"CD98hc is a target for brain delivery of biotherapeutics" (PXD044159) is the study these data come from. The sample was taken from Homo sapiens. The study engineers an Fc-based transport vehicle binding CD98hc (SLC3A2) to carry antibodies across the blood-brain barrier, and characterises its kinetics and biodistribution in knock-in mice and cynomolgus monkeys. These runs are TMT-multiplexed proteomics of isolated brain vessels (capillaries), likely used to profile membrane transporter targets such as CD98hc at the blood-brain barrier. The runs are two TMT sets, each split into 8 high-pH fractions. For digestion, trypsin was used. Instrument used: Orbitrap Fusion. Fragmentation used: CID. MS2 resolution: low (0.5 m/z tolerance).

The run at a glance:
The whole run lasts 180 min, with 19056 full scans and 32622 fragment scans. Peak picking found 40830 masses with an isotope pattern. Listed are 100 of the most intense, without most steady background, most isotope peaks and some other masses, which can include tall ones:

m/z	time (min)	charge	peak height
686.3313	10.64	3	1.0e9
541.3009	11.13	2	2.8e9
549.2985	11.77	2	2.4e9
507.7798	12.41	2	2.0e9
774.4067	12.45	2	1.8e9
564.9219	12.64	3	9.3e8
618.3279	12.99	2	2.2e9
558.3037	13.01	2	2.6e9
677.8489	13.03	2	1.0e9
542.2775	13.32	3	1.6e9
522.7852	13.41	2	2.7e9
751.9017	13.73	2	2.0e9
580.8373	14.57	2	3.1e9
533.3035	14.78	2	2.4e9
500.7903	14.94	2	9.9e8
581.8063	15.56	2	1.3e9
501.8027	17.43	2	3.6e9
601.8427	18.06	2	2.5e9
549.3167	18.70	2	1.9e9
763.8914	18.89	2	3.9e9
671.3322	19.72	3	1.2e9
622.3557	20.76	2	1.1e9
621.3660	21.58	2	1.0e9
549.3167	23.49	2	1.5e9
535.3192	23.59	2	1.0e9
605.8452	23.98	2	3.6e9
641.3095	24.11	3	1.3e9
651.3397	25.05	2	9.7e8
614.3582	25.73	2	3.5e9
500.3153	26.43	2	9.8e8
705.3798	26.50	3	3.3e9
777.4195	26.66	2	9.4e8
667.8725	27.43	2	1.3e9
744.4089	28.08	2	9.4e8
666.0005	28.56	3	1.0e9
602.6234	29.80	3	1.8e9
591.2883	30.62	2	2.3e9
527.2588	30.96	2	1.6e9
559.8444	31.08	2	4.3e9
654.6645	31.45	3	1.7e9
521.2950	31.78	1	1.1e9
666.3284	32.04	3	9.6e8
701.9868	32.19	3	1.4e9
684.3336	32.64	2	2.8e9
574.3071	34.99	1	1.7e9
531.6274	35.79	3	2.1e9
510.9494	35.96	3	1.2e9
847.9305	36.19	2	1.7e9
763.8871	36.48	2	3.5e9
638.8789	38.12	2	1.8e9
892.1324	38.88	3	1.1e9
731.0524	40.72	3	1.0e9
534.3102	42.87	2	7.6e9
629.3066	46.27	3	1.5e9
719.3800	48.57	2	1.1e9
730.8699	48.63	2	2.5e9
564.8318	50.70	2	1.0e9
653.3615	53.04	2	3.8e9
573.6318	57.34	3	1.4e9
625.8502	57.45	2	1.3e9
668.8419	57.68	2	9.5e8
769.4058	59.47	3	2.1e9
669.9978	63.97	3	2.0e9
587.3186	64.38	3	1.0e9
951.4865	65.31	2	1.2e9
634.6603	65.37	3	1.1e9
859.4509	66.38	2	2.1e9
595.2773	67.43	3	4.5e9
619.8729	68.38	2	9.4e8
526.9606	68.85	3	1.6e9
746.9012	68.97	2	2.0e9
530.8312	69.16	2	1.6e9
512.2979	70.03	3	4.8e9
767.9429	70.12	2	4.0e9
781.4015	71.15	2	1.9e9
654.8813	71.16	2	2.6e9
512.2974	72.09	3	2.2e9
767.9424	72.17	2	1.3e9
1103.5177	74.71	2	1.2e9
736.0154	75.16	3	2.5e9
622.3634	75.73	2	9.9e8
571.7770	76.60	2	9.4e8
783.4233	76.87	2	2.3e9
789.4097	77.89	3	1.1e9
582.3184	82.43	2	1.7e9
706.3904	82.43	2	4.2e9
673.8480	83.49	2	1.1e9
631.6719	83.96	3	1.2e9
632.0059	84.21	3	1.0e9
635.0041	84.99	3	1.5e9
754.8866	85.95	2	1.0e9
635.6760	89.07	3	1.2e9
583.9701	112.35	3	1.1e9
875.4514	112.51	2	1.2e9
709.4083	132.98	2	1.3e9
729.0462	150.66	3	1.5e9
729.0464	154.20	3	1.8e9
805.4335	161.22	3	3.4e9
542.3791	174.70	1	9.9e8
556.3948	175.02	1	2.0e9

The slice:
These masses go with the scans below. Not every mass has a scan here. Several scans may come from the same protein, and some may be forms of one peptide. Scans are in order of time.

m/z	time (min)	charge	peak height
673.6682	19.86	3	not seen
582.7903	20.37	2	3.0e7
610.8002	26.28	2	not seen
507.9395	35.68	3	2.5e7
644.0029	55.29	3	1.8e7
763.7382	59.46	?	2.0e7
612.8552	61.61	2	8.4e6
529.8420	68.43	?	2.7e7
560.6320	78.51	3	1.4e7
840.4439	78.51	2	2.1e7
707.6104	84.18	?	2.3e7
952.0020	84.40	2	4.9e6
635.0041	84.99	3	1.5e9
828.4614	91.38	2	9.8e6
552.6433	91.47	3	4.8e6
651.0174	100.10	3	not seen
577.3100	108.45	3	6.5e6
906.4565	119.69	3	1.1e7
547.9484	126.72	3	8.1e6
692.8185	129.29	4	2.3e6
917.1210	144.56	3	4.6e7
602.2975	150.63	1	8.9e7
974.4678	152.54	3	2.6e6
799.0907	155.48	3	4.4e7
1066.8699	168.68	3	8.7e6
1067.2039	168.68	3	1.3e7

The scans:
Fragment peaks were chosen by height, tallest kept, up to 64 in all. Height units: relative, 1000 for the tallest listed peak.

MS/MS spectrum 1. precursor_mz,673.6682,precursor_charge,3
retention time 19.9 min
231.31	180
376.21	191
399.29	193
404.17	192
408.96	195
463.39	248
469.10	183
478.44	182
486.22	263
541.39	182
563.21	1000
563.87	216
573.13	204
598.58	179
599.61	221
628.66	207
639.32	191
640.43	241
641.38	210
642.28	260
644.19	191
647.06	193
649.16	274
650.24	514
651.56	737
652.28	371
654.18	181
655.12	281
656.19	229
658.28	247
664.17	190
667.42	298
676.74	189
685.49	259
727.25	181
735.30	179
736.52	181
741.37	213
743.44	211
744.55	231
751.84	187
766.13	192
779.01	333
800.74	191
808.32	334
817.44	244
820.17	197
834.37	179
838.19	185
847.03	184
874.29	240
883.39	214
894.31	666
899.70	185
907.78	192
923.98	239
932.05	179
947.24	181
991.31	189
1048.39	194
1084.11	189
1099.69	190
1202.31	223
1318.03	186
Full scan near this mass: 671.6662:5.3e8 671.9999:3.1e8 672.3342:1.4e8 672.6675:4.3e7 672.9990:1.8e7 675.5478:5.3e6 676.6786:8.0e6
Sequences that fit:
- ATC[+57.0215]APQHGAPGPGPADASK[+229.1629]	firm
Peak annotations: 376.21 (y1) | 463.39 (y2) | 649.16 (y4) | 817.44 (y6) | 874.29 (y7) | 486.22 (y8^2+) | 563.21 (y10^2+) | 598.58 (y11^2+) | 808.32 (y15^2+) | 923.98 (y17^2+) | 404.17 (b4) | 766.13 (b7) | 894.31 (b9) | 991.31 (b10) | 1048.39 (b11) | 573.13 (b12^2+) | 1202.31 (b13) | 650.24 (b14^2+) | 743.44 (b16^2+) | 779.01 (b17^2+) | 676.74 (b15-H2O^2+)

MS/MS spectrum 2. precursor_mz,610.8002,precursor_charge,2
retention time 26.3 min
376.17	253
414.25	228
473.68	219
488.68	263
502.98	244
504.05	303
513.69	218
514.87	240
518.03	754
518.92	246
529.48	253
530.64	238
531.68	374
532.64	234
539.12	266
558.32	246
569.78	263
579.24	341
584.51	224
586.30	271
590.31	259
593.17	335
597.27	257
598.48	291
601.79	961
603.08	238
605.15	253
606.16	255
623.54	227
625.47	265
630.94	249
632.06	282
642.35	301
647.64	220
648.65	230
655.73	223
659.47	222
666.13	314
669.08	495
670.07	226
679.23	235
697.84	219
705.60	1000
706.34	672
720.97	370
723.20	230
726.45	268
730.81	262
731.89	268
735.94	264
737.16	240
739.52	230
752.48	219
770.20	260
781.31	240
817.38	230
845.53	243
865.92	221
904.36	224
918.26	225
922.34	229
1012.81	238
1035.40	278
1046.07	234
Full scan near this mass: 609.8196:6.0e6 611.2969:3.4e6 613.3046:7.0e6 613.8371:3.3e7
Sequences that fit: unassigned

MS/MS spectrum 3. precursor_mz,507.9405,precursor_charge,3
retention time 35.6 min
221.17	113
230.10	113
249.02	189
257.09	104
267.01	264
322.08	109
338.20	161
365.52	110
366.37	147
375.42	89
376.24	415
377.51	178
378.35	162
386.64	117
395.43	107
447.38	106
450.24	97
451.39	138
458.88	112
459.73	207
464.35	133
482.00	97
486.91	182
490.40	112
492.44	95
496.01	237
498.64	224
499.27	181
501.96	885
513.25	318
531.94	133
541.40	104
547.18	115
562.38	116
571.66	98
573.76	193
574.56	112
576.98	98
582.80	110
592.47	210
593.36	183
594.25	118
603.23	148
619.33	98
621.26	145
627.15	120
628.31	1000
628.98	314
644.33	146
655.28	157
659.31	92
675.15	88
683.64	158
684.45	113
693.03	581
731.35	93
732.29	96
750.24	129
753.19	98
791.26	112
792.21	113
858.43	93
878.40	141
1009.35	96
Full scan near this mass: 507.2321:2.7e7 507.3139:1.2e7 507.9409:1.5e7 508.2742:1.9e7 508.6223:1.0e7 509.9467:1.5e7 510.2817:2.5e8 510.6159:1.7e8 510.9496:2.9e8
Sequences that fit:
- HELQLEQMHK[+229.1629]	firm
Peak annotations: 376.24 (y1) | 513.25 (y2) | 644.33 (y3) | 451.39 (y5^2+) | 571.66 (y7^2+) | 628.31 (y8^2+) | 693.03 (y9^2+) | 267.01 (b2) | 621.26 (b5) | 750.24 (b6) | 878.40 (b7) | 1009.35 (b8) | 573.76 (b9^2+) | 249.02 (b2-H2O) | 603.23 (b5-H2O) | 732.29 (b6-H2O) | 501.96 (p-H2O^3+)

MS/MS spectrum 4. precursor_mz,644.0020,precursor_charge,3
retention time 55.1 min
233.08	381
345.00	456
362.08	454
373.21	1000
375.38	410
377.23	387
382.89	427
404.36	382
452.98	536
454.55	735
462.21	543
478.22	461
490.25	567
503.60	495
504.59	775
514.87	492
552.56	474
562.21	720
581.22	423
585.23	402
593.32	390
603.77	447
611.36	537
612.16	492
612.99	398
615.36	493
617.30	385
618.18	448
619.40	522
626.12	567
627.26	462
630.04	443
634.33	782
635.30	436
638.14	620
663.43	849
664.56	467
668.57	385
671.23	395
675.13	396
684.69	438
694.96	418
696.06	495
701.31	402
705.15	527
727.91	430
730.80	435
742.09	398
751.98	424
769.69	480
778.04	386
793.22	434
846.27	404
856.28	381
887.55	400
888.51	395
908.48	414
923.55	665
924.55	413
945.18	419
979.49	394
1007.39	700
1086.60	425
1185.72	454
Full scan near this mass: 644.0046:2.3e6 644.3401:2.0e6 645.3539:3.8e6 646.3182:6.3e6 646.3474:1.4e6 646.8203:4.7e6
Sequences that fit:
- [+229.1629]-DREDYVPYTGEK[+229.1629]	firm
Peak annotations: 562.21 (y3) | 663.43 (y4) | 923.55 (y6) | 462.21 (y6^2+) | 1185.72 (y8) | 593.32 (y8^2+) | 908.48 (b5) | 1007.39 (b6) | 504.59 (b6^2+) | 634.33 (b8^2+) | 684.69 (b9^2+) | 778.04 (b11^2+) | 638.14 (p-H2O^3+) | 664.56 (y4 isotope) | 924.55 (y6 isotope)

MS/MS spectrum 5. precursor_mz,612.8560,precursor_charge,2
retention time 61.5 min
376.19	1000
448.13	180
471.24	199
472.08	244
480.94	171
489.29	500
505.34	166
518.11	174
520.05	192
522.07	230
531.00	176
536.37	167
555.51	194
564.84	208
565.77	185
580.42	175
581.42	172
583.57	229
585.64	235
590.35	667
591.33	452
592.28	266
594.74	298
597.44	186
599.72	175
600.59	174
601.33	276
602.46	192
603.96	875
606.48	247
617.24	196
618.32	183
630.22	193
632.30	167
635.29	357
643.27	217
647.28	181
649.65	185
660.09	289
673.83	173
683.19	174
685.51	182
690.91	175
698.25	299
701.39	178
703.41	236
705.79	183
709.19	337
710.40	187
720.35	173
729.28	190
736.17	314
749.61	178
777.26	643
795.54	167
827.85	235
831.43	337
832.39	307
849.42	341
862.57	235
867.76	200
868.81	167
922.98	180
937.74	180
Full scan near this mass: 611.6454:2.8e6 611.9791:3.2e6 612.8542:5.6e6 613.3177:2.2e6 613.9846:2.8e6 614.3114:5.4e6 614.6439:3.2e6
Sequences that fit:
- YTQELTLK[+229.1629]	firm
Peak annotations: 376.19 (y1) | 489.29 (y2) | 590.35 (y3) | 703.41 (y4) | 522.07 (b4) | 635.29 (b5) | 736.17 (b6) | 849.42 (b7) | 471.24 (y2-H2O) | 617.24 (b5-H2O) | 831.43 (b7-H2O) | 603.96 (p-H2O^2+)

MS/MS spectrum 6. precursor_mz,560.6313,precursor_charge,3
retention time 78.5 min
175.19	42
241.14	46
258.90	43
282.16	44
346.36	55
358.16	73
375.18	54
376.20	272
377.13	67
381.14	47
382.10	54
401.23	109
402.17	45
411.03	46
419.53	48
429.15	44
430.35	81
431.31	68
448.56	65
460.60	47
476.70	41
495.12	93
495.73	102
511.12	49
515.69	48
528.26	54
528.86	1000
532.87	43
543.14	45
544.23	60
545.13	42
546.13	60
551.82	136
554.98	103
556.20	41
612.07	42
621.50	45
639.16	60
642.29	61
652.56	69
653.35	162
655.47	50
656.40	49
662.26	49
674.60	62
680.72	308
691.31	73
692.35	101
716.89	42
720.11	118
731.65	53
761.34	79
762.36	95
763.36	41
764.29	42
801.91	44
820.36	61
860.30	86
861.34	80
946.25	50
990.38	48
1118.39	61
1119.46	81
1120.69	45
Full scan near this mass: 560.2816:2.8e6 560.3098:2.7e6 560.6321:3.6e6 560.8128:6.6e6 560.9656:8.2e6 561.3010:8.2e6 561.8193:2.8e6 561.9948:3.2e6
Sequences that fit:
- [+229.1629]-SC[+57.0215]GQVVEEWK[+229.1629]	firm
Peak annotations: 376.20 (y1) | 691.31 (y3) | 820.36 (y4) | 662.26 (b4) | 761.34 (b5) | 381.14 (b5^2+) | 860.30 (b6) | 495.73 (b7^2+) | 1118.39 (b8) | 358.16 (y1-H2O) | 544.23 (y2-H2O) | 554.98 (p-H2O^3+) | 377.13 (y1 isotope)

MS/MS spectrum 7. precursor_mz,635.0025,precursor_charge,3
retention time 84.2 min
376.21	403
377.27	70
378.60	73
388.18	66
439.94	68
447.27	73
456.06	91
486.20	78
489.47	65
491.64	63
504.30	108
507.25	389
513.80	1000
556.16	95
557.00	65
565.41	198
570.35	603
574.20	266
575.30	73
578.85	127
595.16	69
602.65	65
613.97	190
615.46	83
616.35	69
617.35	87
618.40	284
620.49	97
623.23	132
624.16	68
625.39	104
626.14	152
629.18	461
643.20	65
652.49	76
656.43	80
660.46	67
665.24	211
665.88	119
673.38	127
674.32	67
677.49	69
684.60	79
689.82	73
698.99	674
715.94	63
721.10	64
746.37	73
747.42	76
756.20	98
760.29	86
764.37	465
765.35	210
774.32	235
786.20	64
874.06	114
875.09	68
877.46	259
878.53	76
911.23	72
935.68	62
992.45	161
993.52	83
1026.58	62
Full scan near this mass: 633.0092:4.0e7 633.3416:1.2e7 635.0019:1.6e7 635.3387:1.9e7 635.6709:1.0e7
Sequences that fit:
- [+229.1629]-GTADVTHDLQEMK[+229.1629]	firm
Peak annotations: 376.21 (y1) | 507.25 (y2) | 764.37 (y4) | 877.46 (y5) | 992.45 (y6) | 565.41 (y7^2+) | 665.24 (y9^2+) | 388.18 (b2) | 574.20 (b4) | 673.38 (b5) | 774.32 (b6) | 456.06 (b7^2+) | 1026.58 (b8) | 513.80 (b8^2+) | 570.35 (b9^2+) | 698.99 (b11^2+) | 656.43 (y9-H2O^2+) | 625.39 (b10-H2O^2+) | 556.16 (b4-H2O or y7-H2O^2+) | 629.18 (p-H2O^3+) | 377.27 (y1 isotope) | 575.30 (b4 isotope) | 674.32 (b5 isotope) | 765.35 (y4 isotope) | 878.53 (y5 isotope) | 993.52 (y6 isotope)

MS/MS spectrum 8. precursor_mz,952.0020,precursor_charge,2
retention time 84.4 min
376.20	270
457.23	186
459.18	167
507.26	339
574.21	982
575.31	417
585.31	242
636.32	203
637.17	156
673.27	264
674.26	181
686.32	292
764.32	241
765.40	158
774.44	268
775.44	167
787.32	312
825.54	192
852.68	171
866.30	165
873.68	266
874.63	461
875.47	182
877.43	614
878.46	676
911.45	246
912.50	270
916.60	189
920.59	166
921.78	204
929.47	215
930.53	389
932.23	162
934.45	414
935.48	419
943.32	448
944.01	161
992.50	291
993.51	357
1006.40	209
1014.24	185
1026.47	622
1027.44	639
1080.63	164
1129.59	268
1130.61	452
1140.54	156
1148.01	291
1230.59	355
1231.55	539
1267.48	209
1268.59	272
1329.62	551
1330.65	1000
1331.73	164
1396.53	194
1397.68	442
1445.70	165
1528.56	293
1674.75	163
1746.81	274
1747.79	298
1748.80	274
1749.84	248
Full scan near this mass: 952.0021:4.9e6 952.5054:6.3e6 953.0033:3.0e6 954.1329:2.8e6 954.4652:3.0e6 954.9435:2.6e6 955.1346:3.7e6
Same neutral mass as scan 7, at another charge and at about the same time. The peaks in common include scan 7's b5, b6, b8, y1, y2, y4, y5 and y6.
Sequences that fit:
- [+229.1629]-GTADVTHDLQEMK[+229.1629]	firm
Peak annotations: 376.20 (y1) | 507.26 (y2) | 636.32 (y3) | 764.32 (y4) | 877.43 (y5) | 992.50 (y6) | 1129.59 (y7) | 1230.59 (y8) | 1329.62 (y9) | 459.18 (b3) | 574.21 (b4) | 673.27 (b5) | 774.44 (b6) | 911.45 (b7) | 1026.47 (b8) | 1267.48 (b10) | 1396.53 (b11) | 943.32 (p-H2O^2+) | 575.31 (b4 isotope) | 775.44 (b6 isotope)

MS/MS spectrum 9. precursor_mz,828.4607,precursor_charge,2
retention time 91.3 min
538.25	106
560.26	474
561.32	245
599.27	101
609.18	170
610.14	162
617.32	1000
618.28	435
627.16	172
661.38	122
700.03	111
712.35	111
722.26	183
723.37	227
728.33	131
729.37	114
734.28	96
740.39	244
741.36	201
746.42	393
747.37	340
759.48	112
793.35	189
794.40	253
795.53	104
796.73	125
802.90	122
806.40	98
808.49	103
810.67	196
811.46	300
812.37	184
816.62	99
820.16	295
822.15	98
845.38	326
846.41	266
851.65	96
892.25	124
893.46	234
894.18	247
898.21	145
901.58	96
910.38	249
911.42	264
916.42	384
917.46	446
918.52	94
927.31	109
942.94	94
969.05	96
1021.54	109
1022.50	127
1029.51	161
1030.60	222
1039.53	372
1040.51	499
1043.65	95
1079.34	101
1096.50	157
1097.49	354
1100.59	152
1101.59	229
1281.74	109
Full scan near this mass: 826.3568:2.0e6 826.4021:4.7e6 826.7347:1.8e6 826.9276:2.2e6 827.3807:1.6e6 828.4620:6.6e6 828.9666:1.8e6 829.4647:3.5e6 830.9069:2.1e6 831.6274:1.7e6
Sequences that fit:
- EAGAGGLAIAVEGPSK[+229.1629]	firm
Peak annotations: 560.26 (y3) | 617.32 (y4) | 746.42 (y5) | 845.38 (y6) | 916.42 (y7) | 1029.51 (y8) | 1100.59 (y9) | 700.03 (y13^2+) | 627.16 (b8) | 740.39 (b9) | 811.46 (b10) | 910.38 (b11) | 1039.53 (b12) | 1096.50 (b13) | 538.25 (b7-H2O) | 609.18 (b8-H2O) | 722.26 (b9-H2O) | 793.35 (b10-H2O) | 1021.54 (b12-H2O) | 599.27 (y4-H2O or a8) | 728.33 (y5-H2O or y14^2+) | 618.28 (y4 isotope) | 812.37 (b10 isotope)

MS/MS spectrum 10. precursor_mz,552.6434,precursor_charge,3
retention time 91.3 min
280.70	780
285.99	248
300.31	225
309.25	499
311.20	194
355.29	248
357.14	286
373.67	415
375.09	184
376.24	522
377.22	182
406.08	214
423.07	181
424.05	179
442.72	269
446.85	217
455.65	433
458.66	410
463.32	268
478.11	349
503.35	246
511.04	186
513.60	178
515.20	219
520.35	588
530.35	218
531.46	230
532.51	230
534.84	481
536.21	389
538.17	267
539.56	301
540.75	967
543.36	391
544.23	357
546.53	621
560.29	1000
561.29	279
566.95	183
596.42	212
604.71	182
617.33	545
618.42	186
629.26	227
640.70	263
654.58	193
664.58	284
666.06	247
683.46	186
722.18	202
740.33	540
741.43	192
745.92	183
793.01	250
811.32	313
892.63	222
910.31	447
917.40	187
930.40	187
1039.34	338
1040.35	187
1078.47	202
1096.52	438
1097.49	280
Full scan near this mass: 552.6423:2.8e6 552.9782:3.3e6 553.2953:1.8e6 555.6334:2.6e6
The same neutral mass as scan 9, at another charge and at about the same time. Shared peaks include scan 9's b9, b10, b11, b12, b13, y3 and y4.
Sequences that fit:
- EAGAGGLAIAVEGPSK[+229.1629]	firm
Peak annotations: 376.24 (y1) | 463.32 (y2) | 560.29 (y3) | 280.70 (y3^2+) | 617.33 (y4) | 309.25 (y4^2+) | 373.67 (y5^2+) | 458.66 (y7^2+) | 515.20 (y8^2+) | 664.58 (y12^2+) | 740.33 (b9) | 811.32 (b10) | 406.08 (b10^2+) | 910.31 (b11) | 455.65 (b11^2+) | 1039.34 (b12) | 520.35 (b12^2+) | 1096.52 (b13) | 640.70 (b15^2+) | 538.17 (b7-H2O) | 446.85 (b11-H2O^2+) | 1078.47 (b13-H2O) | 546.53 (p-H2O^3+) | 377.22 (y1 isotope) | 561.29 (y3 isotope) | 618.42 (y4 isotope) | 741.43 (b9 isotope) | 1040.35 (b12 isotope) | 1097.49 (b13 isotope)

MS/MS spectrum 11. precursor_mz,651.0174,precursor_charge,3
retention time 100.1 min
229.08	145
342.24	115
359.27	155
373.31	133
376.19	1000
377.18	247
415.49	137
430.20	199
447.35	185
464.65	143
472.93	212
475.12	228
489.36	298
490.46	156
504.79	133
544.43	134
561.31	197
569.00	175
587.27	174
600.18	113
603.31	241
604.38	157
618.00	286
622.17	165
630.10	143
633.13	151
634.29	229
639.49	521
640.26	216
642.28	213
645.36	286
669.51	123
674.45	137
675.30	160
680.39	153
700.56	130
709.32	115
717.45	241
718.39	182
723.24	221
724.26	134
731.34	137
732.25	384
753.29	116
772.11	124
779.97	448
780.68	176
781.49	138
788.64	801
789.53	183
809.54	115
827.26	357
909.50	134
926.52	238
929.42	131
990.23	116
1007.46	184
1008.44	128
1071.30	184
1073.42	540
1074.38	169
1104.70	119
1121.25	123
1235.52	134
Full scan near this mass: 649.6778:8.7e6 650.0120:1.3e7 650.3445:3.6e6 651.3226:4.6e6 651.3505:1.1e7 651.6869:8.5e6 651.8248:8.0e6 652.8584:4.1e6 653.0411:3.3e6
Sequences that fit:
- ENDAHLVEVNLNNIK[+229.1629]	good
Peak annotations: 376.19 (y1) | 489.36 (y2) | 603.31 (y3) | 717.45 (y4) | 472.93 (y6^2+) | 430.20 (b4) | 680.39 (b6) | 1007.46 (b9) | 561.31 (b10^2+) | 618.00 (b11^2+) | 675.30 (b12^2+) | 732.25 (b13^2+) | 788.64 (b14^2+) | 926.52 (y6-H2O) | 359.27 (y1-NH3 or y4^2+) | 377.18 (y1 isotope) | 1008.44 (b9 isotope)

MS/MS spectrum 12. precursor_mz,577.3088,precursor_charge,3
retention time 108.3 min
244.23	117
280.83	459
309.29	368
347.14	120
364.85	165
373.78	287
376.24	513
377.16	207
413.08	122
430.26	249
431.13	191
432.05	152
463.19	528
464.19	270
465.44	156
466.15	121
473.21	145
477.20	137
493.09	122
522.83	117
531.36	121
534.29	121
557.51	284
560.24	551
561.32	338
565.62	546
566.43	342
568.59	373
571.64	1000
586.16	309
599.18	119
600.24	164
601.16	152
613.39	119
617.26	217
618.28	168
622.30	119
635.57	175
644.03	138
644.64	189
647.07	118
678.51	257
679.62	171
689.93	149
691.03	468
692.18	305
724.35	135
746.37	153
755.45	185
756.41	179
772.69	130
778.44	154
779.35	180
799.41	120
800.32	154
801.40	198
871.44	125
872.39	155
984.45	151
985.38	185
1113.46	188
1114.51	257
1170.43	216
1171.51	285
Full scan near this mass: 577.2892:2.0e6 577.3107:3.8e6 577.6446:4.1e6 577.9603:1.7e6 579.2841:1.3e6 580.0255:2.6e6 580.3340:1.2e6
Sequences that fit:
- DAGEGGLSLAIEGPSK[+229.1629]	firm
Peak annotations: 376.24 (y1) | 463.19 (y2) | 560.24 (y3) | 280.83 (y3^2+) | 617.26 (y4) | 309.29 (y4^2+) | 746.37 (y5) | 373.78 (y5^2+) | 430.26 (y6^2+) | 565.62 (y9^2+) | 622.30 (y10^2+) | 800.32 (b9) | 871.44 (b10) | 984.45 (b11) | 1113.46 (b12) | 1170.43 (b13) | 586.16 (b13^2+) | 600.24 (b7 or y4-NH3)

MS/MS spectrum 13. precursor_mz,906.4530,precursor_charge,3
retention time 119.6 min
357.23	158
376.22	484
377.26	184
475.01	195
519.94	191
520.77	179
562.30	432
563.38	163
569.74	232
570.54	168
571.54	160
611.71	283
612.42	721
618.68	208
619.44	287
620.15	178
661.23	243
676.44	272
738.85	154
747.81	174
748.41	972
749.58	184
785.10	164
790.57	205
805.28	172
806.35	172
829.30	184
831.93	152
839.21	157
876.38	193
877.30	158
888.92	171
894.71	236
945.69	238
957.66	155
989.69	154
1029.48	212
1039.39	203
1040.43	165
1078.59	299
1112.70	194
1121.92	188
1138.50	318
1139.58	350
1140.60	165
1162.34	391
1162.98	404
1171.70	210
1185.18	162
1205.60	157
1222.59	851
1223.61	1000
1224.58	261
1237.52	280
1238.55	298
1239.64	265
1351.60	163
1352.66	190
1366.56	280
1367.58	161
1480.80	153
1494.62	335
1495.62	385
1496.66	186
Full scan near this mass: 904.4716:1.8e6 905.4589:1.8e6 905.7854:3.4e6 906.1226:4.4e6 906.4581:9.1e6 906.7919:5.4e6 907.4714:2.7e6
Sequences that fit:
- [+229.1629]-DGSC[+57.0215]GVAYVVQ[+0.9840]EPGDYEVSVK[+229.1629]	good
Peak annotations: 376.22 (y1) | 562.30 (y3) | 661.23 (y4) | 1222.59 (y9) | 611.71 (y9^2+) | 1351.60 (y10) | 676.44 (y10^2+) | 1480.80 (y11) | 790.57 (y12^2+) | 805.28 (b6) | 876.38 (b7) | 1039.39 (b8) | 1138.50 (b9) | 1237.52 (b10) | 619.44 (b10^2+) | 1366.56 (b11) | 1495.62 (b12) | 748.41 (b12^2+) | 1078.59 (b18^2+) | 1121.92 (b19^2+) | 1171.70 (b20^2+) | 1205.60 (y9-NH3) | 1162.34 (b20-H2O^2+) | 563.38 (y3 isotope) | 1040.43 (b8 isotope) | 1367.58 (b11 isotope) | 1496.66 (b12 isotope)

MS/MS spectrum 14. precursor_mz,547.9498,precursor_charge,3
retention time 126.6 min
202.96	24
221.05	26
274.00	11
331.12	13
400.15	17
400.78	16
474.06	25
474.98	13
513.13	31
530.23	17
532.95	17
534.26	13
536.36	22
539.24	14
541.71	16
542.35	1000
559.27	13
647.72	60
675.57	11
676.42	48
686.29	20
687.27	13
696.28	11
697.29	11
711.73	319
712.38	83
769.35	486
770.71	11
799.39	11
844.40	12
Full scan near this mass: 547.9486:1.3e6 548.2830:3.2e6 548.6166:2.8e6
Sequences that fit:
- [+229.1629]-TPEELFHPLGADS	firm
Peak annotations: 221.05 (y2) | 686.29 (b4) | 474.06 (b6^2+) | 711.73 (b11^2+) | 769.35 (b12^2+) | 202.96 (y2-H2O)

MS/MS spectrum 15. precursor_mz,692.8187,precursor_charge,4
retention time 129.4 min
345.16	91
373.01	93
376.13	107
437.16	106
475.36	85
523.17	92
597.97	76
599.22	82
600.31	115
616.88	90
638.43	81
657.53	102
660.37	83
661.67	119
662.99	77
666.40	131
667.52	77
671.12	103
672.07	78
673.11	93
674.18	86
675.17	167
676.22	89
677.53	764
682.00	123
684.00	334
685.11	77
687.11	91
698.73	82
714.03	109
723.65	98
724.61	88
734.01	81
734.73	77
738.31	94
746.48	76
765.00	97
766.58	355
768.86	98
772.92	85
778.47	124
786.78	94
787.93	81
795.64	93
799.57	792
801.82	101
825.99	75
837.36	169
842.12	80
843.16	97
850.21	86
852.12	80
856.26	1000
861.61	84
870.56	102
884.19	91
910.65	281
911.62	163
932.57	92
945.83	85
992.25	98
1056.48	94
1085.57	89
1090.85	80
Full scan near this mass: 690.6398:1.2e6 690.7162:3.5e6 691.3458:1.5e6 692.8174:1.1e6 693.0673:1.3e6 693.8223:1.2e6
Sequences that fit: unknown

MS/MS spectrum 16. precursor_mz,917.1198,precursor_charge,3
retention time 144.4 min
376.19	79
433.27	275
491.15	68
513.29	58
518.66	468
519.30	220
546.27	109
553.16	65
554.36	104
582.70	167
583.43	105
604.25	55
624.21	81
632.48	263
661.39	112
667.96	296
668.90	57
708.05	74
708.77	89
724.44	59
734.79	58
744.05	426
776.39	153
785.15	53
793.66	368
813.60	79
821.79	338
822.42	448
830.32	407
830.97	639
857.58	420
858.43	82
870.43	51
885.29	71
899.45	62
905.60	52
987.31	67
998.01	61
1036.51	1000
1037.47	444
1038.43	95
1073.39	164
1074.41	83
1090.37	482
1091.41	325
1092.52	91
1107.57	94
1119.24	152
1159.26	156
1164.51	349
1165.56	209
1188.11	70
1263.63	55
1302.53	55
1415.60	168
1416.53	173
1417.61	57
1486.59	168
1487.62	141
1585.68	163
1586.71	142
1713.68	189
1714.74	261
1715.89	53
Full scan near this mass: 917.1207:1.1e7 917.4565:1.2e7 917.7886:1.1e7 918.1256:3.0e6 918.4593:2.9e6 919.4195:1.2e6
Sequences that fit:
- NIGDINQDGYPDIAVGAPYDDLGK[+229.1629]	firm
Peak annotations: 376.19 (y1) | 433.27 (y2) | 546.27 (y3) | 661.39 (y4) | 776.39 (y5) | 1036.51 (y7) | 518.66 (y7^2+) | 1107.57 (y8) | 554.36 (y8^2+) | 1164.51 (y9) | 582.70 (y9^2+) | 1263.63 (y10) | 632.48 (y10^2+) | 667.96 (y11^2+) | 724.44 (y12^2+) | 830.32 (y14^2+) | 998.01 (y17^2+) | 1119.24 (y19^2+) | 513.29 (b5) | 870.43 (b8) | 1090.37 (b10) | 1302.53 (b12) | 1415.60 (b13) | 708.77 (b13^2+) | 1486.59 (b14) | 744.05 (b14^2+) | 1585.68 (b15) | 793.66 (b15^2+) | 821.79 (b16^2+) | 1713.68 (b17) | 857.58 (b17^2+) | 987.31 (b19^2+) | 1159.26 (b22^2+) | 1073.39 (b10-NH3) | 734.79 (b14-H2O^2+) | 1037.47 (y7 isotope) | 1074.41 (b10-NH3 isotope) | 1091.41 (b10 isotope) | 1165.56 (y9 isotope) | 1416.53 (b13 isotope) | 1487.62 (b14 isotope) | 1586.71 (b15 isotope)

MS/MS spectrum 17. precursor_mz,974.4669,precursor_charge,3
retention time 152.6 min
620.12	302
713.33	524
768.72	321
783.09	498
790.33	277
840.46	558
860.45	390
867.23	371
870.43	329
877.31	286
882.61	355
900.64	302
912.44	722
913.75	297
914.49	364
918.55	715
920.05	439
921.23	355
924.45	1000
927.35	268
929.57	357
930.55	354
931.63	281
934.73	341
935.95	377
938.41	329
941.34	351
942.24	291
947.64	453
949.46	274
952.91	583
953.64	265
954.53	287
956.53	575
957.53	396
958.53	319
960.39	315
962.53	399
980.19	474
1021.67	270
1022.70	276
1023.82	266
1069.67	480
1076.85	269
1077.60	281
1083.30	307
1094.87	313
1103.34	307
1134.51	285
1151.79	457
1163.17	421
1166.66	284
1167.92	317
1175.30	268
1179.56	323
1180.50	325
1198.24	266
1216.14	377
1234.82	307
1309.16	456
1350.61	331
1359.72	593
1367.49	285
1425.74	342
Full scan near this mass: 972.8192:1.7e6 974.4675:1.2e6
Sequences that fit:
- [+229.1629]-NPGASLAEPLFVENDSSSSGLEDATAN	good
Peak annotations: 620.12 (y6) | 790.33 (y8) | 877.31 (y9) | 1367.49 (y14) | 840.46 (b7) | 1179.56 (b10) | 1425.74 (b12) | 935.95 (b16^2+) | 1151.79 (b21^2+) | 1216.14 (b22^2+) | 1309.16 (b24^2+) | 1359.72 (b25^2+)

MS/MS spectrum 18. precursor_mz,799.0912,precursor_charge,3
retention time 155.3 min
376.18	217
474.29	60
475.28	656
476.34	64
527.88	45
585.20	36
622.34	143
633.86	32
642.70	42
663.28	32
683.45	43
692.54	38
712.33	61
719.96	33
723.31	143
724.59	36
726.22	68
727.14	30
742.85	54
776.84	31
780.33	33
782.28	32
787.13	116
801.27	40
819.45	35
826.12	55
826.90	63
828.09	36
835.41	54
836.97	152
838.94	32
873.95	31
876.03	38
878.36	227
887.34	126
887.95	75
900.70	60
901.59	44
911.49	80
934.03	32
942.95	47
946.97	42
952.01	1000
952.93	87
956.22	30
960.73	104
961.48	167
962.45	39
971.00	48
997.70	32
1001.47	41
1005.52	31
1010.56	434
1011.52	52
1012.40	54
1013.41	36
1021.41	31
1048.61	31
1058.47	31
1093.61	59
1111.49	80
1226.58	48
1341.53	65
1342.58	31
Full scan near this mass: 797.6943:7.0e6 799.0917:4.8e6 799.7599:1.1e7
Sequences that fit:
- EILVGDVGQTVDDPYATFVK[+229.1629]	firm
Peak annotations: 376.18 (y1) | 475.28 (y2) | 622.34 (y3) | 723.31 (y4) | 585.20 (y8^2+) | 742.85 (y11^2+) | 835.41 (y13^2+) | 971.00 (y16^2+) | 726.22 (b7) | 911.49 (b9) | 1012.40 (b10) | 1111.49 (b11) | 1226.58 (b12) | 1341.53 (b13) | 719.96 (b14^2+) | 801.27 (b15^2+) | 836.97 (b16^2+) | 887.34 (b17^2+) | 960.73 (b18^2+) | 1010.56 (b19^2+) | 878.36 (b17-H2O^2+) | 952.01 (b18-H2O^2+) | 476.34 (y2 isotope) | 727.14 (b7 isotope) | 1013.41 (b10 isotope) | 1342.58 (b13 isotope)

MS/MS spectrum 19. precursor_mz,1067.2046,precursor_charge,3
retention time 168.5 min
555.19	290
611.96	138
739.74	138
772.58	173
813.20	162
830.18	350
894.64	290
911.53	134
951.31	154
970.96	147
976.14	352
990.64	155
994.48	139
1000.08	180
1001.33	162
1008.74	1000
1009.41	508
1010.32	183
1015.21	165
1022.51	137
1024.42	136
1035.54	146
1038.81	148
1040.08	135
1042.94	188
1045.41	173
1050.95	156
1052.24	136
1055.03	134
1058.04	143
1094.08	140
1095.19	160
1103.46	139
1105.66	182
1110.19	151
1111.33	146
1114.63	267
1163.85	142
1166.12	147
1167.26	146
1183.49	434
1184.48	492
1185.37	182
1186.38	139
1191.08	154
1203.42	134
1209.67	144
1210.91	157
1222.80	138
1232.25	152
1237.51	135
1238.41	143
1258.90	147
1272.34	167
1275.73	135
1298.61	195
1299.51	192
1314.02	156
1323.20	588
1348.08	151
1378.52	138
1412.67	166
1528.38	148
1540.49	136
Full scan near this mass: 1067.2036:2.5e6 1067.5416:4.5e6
Sequences that fit:
- [+229.1629]-RLDDYLNTPLLDEIDPDSAEEPPVSR at M+1	speculative
Peak annotations: 555.19 (y5) | 813.20 (y7) | 1183.49 (y11) | 1298.61 (y12) | 1540.49 (y14) | 772.58 (b11^2+) | 830.18 (b12^2+) | 894.64 (b13^2+) | 951.31 (b14^2+) | 1008.74 (b15^2+) | 1114.63 (b17^2+) | 1412.67 (b10-H2O) | 1105.66 (b17-H2O^2+) | 1184.48 (b19-H2O^2+) | 1299.51 (y12 isotope)

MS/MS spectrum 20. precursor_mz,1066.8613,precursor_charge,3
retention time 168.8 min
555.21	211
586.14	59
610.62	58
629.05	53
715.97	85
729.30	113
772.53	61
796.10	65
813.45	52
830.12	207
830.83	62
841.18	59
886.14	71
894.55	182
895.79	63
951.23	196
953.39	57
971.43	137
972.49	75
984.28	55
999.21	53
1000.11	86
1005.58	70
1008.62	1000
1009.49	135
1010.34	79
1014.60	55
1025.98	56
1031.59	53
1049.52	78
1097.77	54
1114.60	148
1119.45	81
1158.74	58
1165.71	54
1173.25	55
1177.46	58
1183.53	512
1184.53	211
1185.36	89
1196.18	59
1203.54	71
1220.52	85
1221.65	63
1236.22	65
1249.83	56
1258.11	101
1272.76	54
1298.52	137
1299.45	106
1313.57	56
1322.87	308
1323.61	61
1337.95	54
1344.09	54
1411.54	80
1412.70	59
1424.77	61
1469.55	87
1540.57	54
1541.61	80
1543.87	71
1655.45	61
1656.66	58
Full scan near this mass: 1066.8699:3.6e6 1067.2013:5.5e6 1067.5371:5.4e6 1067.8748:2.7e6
Sequences that fit:
- [+229.1629]-RLDDYLNTPLLDEIDPDSAEEPPVSR	good
Peak annotations: 555.21 (y5) | 813.45 (y7) | 971.43 (y9) | 1183.53 (y11) | 1298.52 (y12) | 1411.54 (y13) | 1540.57 (y14) | 729.30 (b4) | 1005.58 (b6) | 1119.45 (b7) | 1220.52 (b8) | 715.97 (b10^2+) | 1543.87 (b11) | 772.53 (b11^2+) | 830.12 (b12^2+) | 894.55 (b13^2+) | 951.23 (b14^2+) | 1008.62 (b15^2+) | 1114.60 (b17^2+) | 1258.11 (b20^2+) | 1322.87 (b21^2+) | 1469.55 (b24^2+) | 953.39 (y9-H2O) | 1203.54 (b8-NH3) | 1313.57 (b21-H2O^2+) | 972.49 (y9 isotope) | 1184.53 (y11 isotope) | 1221.65 (b8 isotope) | 1299.45 (y12 isotope)

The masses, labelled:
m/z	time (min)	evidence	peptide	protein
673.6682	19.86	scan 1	ATC[+57.0215]APQHGAPGPGPADASK[+229.1629]	FLNA
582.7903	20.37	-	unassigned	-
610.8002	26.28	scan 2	unassigned	-
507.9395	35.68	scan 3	HELQLEQMHK[+229.1629]	STK10
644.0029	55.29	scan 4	[+229.1629]-DREDYVPYTGEK[+229.1629]	TMOD3
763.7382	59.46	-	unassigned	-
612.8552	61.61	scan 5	YTQELTLK[+229.1629]	ITGA6
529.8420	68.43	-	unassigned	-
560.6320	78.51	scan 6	[+229.1629]-SC[+57.0215]GQVVEEWK[+229.1629]	ATP1B2
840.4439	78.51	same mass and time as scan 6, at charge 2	[+229.1629]-SC[+57.0215]GQVVEEWK[+229.1629]	ATP1B2
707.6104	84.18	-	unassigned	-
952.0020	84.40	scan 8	[+229.1629]-GTADVTHDLQEMK[+229.1629]	SLC2A1
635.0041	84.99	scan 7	[+229.1629]-GTADVTHDLQEMK[+229.1629]	SLC2A1
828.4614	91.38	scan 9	EAGAGGLAIAVEGPSK[+229.1629]	FLNA
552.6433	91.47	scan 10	EAGAGGLAIAVEGPSK[+229.1629]	FLNA
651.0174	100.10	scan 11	ENDAHLVEVNLNNIK[+229.1629]	TMOD3
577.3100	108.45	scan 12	DAGEGGLSLAIEGPSK[+229.1629]	FLNA
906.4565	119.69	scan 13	[+229.1629]-DGSC[+57.0215]GVAYVVQ[+0.9840]EPGDYEVSVK[+229.1629]	FLNA
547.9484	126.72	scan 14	[+229.1629]-TPEELFHPLGADS	SLC2A1
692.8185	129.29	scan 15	unassigned	-
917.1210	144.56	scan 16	NIGDINQDGYPDIAVGAPYDDLGK[+229.1629]	ITGA6
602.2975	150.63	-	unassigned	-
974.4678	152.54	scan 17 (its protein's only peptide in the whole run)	[+229.1629]-NPGASLAEPLFVENDSSSSGLEDATAN	KLC1 (rests on one peptide)
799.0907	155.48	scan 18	EILVGDVGQTVDDPYATFVK[+229.1629]	CFL1
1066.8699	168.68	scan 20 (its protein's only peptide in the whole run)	[+229.1629]-RLDDYLNTPLLDEIDPDSAEEPPVSR	CLIC2 (rests on one peptide)
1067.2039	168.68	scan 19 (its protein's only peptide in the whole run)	[+229.1629]-RLDDYLNTPLLDEIDPDSAEEPPVSR at M+1 (only a guess)	CLIC2, if the peptide is right (rests on one peptide)

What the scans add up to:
- Scans 1, 9, 10, 12 and 13: 4 peptides of Filamin-A (FLNA, P21333). These scans cover residues 1892-1907, 2265-2280, 2290-2310 and 2541-2559 of its 2647 residues.
- Scans 4 and 11: 2 peptides of Tropomodulin-3 (TMOD3, Q9NYL9). These scans cover residues 82-93 and 195-209 of its 352 residues.
- Scans 5 and 16: 2 peptides of Integrin alpha-6 (ITGA6, P23229). These scans cover residues 422-445 and 587-594 of its 1130 residues.
- Scans 7, 8 and 14: 2 peptides of Solute carrier family 2, facilitated glucose transporter member 1 (SLC2A1, P11166). These scans cover residues 233-245 and 478-490 of its 492 residues.